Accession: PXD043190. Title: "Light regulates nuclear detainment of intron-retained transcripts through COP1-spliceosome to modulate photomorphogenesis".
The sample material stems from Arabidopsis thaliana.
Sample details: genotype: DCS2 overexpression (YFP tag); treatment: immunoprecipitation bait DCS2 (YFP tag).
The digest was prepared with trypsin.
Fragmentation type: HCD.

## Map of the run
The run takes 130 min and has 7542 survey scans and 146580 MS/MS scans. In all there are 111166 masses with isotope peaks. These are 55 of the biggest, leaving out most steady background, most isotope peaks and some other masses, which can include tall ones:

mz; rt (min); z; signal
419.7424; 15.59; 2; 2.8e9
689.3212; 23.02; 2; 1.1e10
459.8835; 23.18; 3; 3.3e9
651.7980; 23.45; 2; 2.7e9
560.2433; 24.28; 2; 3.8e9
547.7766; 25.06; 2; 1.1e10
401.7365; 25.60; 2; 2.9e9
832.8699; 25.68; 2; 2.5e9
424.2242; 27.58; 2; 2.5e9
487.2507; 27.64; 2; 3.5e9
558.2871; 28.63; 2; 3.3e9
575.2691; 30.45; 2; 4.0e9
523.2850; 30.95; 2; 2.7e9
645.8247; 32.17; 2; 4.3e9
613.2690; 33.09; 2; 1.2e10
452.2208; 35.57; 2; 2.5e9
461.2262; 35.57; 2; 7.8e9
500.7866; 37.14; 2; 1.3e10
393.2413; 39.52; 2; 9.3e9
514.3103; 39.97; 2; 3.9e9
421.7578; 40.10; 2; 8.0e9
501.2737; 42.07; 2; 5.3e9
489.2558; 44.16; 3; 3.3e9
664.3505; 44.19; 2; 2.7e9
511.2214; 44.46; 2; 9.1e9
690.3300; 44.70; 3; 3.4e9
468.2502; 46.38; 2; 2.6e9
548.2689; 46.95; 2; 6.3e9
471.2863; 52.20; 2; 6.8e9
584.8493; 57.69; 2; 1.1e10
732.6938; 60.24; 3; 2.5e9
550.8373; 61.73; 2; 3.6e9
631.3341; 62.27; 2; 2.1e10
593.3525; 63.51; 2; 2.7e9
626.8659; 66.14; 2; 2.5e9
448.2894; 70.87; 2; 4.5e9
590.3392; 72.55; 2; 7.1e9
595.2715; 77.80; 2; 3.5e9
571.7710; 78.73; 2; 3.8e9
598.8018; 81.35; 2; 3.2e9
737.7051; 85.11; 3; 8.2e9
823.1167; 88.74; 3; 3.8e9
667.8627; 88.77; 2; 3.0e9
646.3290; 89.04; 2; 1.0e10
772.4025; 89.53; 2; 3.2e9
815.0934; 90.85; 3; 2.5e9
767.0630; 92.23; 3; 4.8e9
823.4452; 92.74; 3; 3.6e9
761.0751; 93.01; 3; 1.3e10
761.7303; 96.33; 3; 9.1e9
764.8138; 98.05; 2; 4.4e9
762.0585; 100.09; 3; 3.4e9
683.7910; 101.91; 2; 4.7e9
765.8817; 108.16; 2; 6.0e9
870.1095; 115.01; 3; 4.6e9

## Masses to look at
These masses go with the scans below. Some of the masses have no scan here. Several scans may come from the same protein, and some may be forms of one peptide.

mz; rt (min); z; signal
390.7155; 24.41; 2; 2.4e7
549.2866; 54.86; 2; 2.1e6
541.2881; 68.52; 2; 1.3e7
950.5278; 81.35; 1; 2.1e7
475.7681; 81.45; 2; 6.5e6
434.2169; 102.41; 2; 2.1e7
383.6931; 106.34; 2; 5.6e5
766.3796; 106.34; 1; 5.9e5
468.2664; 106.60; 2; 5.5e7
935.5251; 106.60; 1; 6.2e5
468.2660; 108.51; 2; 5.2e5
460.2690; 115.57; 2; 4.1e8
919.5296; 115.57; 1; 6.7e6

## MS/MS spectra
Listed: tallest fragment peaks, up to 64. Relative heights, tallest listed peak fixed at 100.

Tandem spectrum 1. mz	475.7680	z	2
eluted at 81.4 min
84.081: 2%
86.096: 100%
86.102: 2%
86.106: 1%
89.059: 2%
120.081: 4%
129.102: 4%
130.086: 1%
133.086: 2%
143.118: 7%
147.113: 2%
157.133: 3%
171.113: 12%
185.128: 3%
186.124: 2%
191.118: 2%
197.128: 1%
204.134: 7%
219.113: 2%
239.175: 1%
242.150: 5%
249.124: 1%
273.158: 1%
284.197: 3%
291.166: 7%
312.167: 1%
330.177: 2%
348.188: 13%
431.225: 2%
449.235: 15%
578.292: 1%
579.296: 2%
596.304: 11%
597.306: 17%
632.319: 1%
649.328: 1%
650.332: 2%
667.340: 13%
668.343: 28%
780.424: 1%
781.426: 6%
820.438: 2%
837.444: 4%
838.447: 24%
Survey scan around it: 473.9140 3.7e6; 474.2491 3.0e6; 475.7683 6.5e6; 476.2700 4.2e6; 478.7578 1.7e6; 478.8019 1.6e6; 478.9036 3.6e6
Sequences that fit:
  IGIAFTGSGK: firm, 99%
Annotated peaks:
  86.096 immonium L/I
  449.235 y5
  348.188 y4
  667.340 y7
  171.113 b2
  596.304 y6
  143.118 a2
  291.166 y3
  204.134 y2
  242.150 int. GIA
  120.081 immonium F
  129.102 y1-H2O
  837.444 y9
  157.133 int. IA-CO
  284.197 b3
  185.128 int. IA
  147.113 y1
  84.081 immonium K-NH3
  431.225 y5-H2O
  330.177 y4-H2O
  186.124 y2-H2O
  219.113 int. AF
  191.118 int. AF-CO
  273.158 y3-H2O
  249.124 int. FT
  649.328 y7-H2O
  578.292 y6-H2O
  780.424 y8
  130.086 y1-NH3

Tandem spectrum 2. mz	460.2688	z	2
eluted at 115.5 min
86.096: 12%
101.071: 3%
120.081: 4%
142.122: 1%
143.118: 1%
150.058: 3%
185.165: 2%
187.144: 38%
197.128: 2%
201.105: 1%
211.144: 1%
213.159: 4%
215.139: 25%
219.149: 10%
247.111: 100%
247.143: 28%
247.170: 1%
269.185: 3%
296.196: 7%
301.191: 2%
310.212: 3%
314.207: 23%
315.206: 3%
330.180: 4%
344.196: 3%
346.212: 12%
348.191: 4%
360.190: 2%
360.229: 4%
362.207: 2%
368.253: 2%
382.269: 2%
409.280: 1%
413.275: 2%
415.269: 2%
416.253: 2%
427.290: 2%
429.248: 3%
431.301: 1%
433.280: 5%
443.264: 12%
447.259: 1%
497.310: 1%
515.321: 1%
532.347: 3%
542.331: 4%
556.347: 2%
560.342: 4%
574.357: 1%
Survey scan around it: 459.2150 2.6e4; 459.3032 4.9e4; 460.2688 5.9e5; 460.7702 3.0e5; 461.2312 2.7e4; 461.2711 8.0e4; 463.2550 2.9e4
Sequences that fit:
  TLVFVLPM: good, 95%
Annotated peaks:
  247.111 y2
  187.144 a2
  247.143 int. VF
  215.139 b2
  314.207 b3
  346.212 int. VFV
  443.264 b4-H2O
  86.096 immonium L/I
  219.149 int. VF-CO
  296.196 b3-H2O
  360.229 int. LVF
  542.331 b5-H2O
  560.342 b5
  213.159 int. LV
  120.081 immonium F
  150.058 y1
  310.212 int. VLP
  532.347 a5
  185.165 int. LV-CO
  360.190 y3
  197.128 b2-H2O
  211.144 int. LP

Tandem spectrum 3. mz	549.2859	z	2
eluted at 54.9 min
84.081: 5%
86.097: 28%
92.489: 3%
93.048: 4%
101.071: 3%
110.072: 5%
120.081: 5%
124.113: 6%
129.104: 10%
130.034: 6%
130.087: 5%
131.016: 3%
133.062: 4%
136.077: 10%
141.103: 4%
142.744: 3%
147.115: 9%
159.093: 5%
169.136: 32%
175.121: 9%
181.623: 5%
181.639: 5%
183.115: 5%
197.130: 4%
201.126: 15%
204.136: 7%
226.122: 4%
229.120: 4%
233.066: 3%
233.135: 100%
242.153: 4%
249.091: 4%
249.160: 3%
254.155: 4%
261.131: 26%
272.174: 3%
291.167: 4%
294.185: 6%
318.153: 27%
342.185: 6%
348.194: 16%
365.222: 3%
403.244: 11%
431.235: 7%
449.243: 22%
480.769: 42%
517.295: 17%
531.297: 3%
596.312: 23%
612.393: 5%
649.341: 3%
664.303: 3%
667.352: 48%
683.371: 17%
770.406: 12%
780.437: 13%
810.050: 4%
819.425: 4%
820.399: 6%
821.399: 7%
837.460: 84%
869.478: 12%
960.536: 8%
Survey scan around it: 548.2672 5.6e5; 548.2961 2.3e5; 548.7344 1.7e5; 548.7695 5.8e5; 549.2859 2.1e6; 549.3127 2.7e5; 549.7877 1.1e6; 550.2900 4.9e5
Against scan 1, this peptide measures about 147.04 Da heavier. Shared peaks include that scan's y2, y3, y4, y5, y6, y7, y8 and y9. Moved by the same mass: scan 1's b2 to 318.153 (b3 here), b3 to 431.235 (b4 here).
Sequences that fit:
  M(ox)IGIAFTGSGK: firm, 99%
Annotated peaks:
  233.135 a2
  837.460 y9
  667.352 y7
  86.097 immonium L/I
  318.153 b3
  261.131 b2
  596.312 y6
  449.243 y5
  517.295 parent-CH4SO++
  348.194 y4
  780.437 y8
  403.244 a4
  129.104 y1-H2O
  147.115 y1
  204.136 y2
  431.235 b4
  84.081 immonium K-NH3
  120.081 immonium F
  130.087 y1-NH3
  291.167 y3
  242.153 int. GIA
  254.155 b3-CH4SO
  197.130 b2-CH4SO
  649.341 b6

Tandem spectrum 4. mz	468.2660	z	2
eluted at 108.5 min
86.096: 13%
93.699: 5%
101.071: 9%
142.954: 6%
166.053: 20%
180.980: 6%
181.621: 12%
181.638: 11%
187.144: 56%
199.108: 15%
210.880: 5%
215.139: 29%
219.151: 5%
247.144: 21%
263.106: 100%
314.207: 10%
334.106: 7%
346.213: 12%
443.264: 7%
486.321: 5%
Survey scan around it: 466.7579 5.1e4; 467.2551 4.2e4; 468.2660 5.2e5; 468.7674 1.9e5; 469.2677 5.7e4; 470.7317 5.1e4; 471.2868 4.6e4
Compared with scan 2, the neutral mass is about 15.99 Da heavier. Recurring here: that scan's b2 and b3. Shifted by that mass: that scan's y1 to 166.053, y2 to 263.106.
Sequences that fit:
  TLVFVLPM(ox): firm, 99%
Annotated peaks:
  263.106 y2
  187.144 a2
  215.139 b2
  247.144 int. VF
  166.053 y1
  199.108 y2-CH4SO
  86.096 immonium L/I
  346.213 int. VFV
  314.207 b3
  443.264 b4-H2O
  219.151 int. VF-CO

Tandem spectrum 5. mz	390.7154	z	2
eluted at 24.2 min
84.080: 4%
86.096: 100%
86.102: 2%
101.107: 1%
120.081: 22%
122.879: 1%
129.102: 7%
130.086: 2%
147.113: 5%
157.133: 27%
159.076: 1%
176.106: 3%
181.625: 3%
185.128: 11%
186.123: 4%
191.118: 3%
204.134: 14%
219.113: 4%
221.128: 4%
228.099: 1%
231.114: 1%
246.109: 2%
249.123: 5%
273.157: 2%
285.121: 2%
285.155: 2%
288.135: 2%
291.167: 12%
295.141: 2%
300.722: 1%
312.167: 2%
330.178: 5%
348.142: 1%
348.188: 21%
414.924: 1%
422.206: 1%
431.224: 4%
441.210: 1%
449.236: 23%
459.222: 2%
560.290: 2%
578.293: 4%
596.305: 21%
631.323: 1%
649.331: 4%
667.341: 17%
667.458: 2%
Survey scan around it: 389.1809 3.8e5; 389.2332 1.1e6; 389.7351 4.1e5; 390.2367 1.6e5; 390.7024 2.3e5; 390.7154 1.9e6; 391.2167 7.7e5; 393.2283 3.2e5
Compared with scan 1, this peptide measures about 170.11 Da lighter. Shared peaks include that scan's y1, y2, y3, y4, y5, y6 and y7.
Sequences that fit:
  IAFTGSGK: firm, 99%
Annotated peaks:
  86.096 immonium L/I
  157.133 a2
  449.236 y5
  120.081 immonium F
  596.305 y6
  348.188 y4
  667.341 y7
  204.134 y2
  291.167 y3
  185.128 b2
  129.102 y1-H2O
  147.113 y1
  249.123 int. FT
  330.178 y4-H2O
  84.080 immonium K-NH3
  221.128 int. FT-CO
  578.293 y6-H2O
  649.331 y7-H2O
  431.224 y5-H2O
  186.123 y2-H2O
  219.113 int. AF
  191.118 int. AF-CO
  273.157 y3-H2O
  130.086 y1-NH3
  246.109 int. TGS
  159.076 int. TG
  231.114 int. FT-H2O
  228.099 int. TGS-H2O
  101.107 immonium K

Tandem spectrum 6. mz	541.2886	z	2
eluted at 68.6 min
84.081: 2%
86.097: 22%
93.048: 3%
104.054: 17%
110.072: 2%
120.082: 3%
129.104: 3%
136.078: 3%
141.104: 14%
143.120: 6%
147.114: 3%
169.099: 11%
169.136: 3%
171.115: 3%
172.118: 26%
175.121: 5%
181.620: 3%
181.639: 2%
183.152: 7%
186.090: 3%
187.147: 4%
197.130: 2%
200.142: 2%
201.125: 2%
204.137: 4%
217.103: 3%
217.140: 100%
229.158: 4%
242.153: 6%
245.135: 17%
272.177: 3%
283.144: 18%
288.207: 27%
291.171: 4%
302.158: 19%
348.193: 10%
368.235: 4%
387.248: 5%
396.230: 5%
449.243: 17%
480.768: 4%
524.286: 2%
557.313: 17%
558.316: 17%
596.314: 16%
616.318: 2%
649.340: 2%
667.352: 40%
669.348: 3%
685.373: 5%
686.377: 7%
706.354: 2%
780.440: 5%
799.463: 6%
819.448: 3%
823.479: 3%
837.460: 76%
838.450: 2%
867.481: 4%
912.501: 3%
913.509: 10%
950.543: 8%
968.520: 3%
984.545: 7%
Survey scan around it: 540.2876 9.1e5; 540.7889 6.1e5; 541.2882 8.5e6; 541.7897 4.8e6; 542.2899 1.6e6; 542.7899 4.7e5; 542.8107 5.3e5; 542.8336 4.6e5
Against scan 3, the neutral mass is about 15.99 Da lighter. The peaks in common include that scan's y2, y3, y4, y5, y6, y7, y8 and y9. Shifted by that mass: that scan's b2 to 245.135, b3 to 302.158.
Sequences that fit:
  MIGIAFTGSGK: firm, 99%
Annotated peaks:
  217.140 a2
  837.460 y9
  667.352 y7
  86.097 immonium L/I
  302.158 b3
  449.243 y5
  245.135 b2
  104.054 immonium M
  596.314 y6
  348.193 y4
  950.543 y10
  242.153 int. GIA
  143.120 int. IG-CO
  780.440 y8
  291.171 y3
  204.137 y2
  120.082 immonium F
  171.115 int. IG
  129.104 y1-H2O
  819.448 y9-H2O
  147.114 y1
  649.340 y7-H2O
  84.081 immonium K-NH3

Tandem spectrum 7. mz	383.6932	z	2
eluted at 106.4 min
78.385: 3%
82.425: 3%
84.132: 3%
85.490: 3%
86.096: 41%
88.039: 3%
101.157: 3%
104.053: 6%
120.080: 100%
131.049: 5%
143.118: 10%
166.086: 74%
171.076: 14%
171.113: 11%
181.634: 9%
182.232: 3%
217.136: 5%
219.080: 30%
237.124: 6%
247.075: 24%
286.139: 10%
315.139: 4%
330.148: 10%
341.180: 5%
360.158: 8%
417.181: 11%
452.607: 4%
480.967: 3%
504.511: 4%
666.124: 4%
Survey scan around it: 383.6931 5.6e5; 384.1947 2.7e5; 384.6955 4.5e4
Sequences that fit:
  DMIGIAF: good, 95%
Annotated peaks:
  120.080 immonium F
  166.086 y1
  86.096 immonium L/I
  219.080 a2
  247.075 b2
  171.113 int. IG
  417.181 b4
  143.118 int. IG-CO
  360.158 b3
  237.124 y2
  104.053 immonium M
  88.039 a1

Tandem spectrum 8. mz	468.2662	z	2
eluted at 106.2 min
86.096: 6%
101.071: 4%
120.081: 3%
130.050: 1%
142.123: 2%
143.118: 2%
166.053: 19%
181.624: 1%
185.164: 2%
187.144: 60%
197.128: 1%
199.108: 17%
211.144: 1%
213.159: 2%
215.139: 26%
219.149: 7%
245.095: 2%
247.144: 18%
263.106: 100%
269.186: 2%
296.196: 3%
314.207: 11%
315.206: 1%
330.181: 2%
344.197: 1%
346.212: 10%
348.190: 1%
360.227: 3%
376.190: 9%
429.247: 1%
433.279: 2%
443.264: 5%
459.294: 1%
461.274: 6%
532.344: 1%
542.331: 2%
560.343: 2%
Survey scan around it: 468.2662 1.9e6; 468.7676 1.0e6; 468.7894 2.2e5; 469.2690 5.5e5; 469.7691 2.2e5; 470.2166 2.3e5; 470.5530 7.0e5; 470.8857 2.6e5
Same precursor as scan 4, but 2 min earlier. Shared peaks include scan 4's b2, b3, y1 and y2.
Sequences that fit:
  TLVFVLPM(ox): firm, 99%
Annotated peaks:
  263.106 y2
  187.144 a2
  215.139 b2
  166.053 y1
  247.144 int. VF
  199.108 y2-CH4SO
  314.207 b3
  346.212 int. VFV
  376.190 y3
  219.149 int. VF-CO
  86.096 immonium L/I
  461.274 b4
  443.264 b4-H2O
  296.196 b3-H2O
  120.081 immonium F
  360.227 int. LVF
  185.164 int. LV-CO
  213.159 int. LV
  433.279 a4
  542.331 b5-H2O
  560.343 b5
  245.095 y2-H2O
  459.294 int. LVFV
  197.128 b2-H2O
  211.144 int. LP

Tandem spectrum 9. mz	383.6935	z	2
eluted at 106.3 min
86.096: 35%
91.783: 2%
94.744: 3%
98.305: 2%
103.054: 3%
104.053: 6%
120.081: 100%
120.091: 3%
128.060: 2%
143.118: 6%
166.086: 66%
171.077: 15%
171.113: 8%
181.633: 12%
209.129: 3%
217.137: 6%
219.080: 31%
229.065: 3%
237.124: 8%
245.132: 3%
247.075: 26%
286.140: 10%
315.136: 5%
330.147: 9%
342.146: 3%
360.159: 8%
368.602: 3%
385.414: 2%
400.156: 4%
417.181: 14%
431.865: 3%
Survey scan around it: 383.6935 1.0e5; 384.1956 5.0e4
The same precursor as scan 7 and at about the same time. The peaks in common include that scan's b2, b3, b4, y1 and y2.
Sequences that fit:
  DMIGIAF: firm, 98%
Annotated peaks:
  120.081 immonium F
  166.086 y1
  86.096 immonium L/I
  219.080 a2
  247.075 b2
  417.181 b4
  237.124 y2
  171.113 int. IG
  360.159 b3
  104.053 immonium M
  143.118 int. IG-CO
  217.137 int. MI-CO
  342.146 b3-H2O
  229.065 b2-H2O
  245.132 int. MI

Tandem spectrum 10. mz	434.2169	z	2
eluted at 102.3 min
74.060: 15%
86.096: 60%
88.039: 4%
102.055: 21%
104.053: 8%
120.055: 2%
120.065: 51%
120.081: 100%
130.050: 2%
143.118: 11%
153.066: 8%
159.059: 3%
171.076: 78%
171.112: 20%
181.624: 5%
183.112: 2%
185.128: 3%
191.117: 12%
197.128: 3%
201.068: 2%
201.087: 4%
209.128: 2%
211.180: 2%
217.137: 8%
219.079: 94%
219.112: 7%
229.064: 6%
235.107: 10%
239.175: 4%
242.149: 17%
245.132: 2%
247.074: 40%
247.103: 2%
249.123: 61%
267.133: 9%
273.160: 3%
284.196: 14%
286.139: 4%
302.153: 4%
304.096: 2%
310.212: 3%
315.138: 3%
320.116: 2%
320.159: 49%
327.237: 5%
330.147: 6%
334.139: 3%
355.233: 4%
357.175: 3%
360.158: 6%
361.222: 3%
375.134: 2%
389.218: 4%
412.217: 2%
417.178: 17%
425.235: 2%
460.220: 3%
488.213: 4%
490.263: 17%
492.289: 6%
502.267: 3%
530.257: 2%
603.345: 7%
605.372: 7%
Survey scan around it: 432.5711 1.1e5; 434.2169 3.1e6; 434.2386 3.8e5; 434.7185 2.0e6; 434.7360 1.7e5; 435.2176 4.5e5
Against scan 9, the neutral mass is about 101.05 Da heavier. The peaks in common include that scan's b2, b3 and b4. Moved by the same mass: scan 9's y1 to 267.133 (y2 here).
Sequences that fit:
  DMIGIAFT: firm, 98%
Annotated peaks:
  120.081 immonium F
  219.079 a2
  249.123 y2-H2O
  86.096 immonium L/I
  120.065 y1
  320.159 y3-H2O
  247.074 b2
  102.055 y1-H2O
  171.112 int. IG
  490.263 y5-H2O
  417.178 b4
  242.149 int. GIA
  74.060 immonium T
  284.196 int. IGI
  191.117 int. AF-CO
  143.118 int. IG-CO
  267.133 y2
  104.053 immonium M
  217.137 int. MI-CO
  603.345 y6-H2O
  219.112 int. AF
  360.158 b3
  229.064 b2-H2O
  389.218 int. GIAF
  355.233 int. IGIA
  88.039 a1
  302.153 int. MIG
  185.128 int. IA
  502.267 a5
  245.132 int. MI
  530.257 b5

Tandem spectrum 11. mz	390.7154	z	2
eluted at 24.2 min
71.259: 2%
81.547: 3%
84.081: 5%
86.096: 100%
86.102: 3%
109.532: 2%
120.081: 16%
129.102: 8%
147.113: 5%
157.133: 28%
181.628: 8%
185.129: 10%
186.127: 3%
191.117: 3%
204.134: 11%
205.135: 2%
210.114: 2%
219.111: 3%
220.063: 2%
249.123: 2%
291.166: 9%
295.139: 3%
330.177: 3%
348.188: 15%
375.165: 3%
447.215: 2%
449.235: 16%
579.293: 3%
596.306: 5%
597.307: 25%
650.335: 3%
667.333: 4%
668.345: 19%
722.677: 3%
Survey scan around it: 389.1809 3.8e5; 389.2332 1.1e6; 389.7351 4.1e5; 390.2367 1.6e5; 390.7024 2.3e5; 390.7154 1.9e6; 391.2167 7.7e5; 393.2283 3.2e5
Same precursor as scan 5 and at about the same time. Shared peaks include that scan's b2, y1, y2, y3, y4, y5 and y6.
Sequences that fit:
  IAFTGSGK: firm, 99%
Annotated peaks:
  86.096 immonium L/I
  157.133 a2
  120.081 immonium F
  449.235 y5
  348.188 y4
  204.134 y2
  185.129 b2
  291.166 y3
  129.102 y1-H2O
  147.113 y1
  84.081 immonium K-NH3
  596.306 y6
  191.117 int. AF-CO
  219.111 int. AF
  330.177 y4-H2O
  249.123 int. FT

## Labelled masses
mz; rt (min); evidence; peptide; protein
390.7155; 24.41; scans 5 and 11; IAFTGSGK; RH35 (or a close relative)
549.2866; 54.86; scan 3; M(ox)IGIAFTGSGK; RH35 (or a close relative)
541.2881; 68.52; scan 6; MIGIAFTGSGK; RH35 (or a close relative)
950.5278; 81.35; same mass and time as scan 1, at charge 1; IGIAFTGSGK; RH35 (or a close relative)
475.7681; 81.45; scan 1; IGIAFTGSGK; RH35 (or a close relative)
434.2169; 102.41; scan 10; DMIGIAFT; RH35 (or a close relative)
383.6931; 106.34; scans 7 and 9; DMIGIAF; RH35 (or a close relative)
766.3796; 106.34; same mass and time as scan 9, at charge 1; DMIGIAF; RH35 (or a close relative)
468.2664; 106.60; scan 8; TLVFVLPM(ox); RH35 (or a close relative)
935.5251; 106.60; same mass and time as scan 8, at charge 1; TLVFVLPM(ox); RH35 (or a close relative)
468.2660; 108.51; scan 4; TLVFVLPM(ox); RH35 (or a close relative)
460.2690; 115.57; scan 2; TLVFVLPM; RH35 (or a close relative)
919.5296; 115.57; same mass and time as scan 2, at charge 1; TLVFVLPM; RH35 (or a close relative)

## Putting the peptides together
- Scans 1, 2, 3, 4, 5, 6, 7, 8, 9, 10 and 11: 6 peptides of DEAD-box ATP-dependent RNA helicase 35 (RH35, Q9LU46). These scans cover residues 185-204 of its 591 residues. Each could also come from a close relative.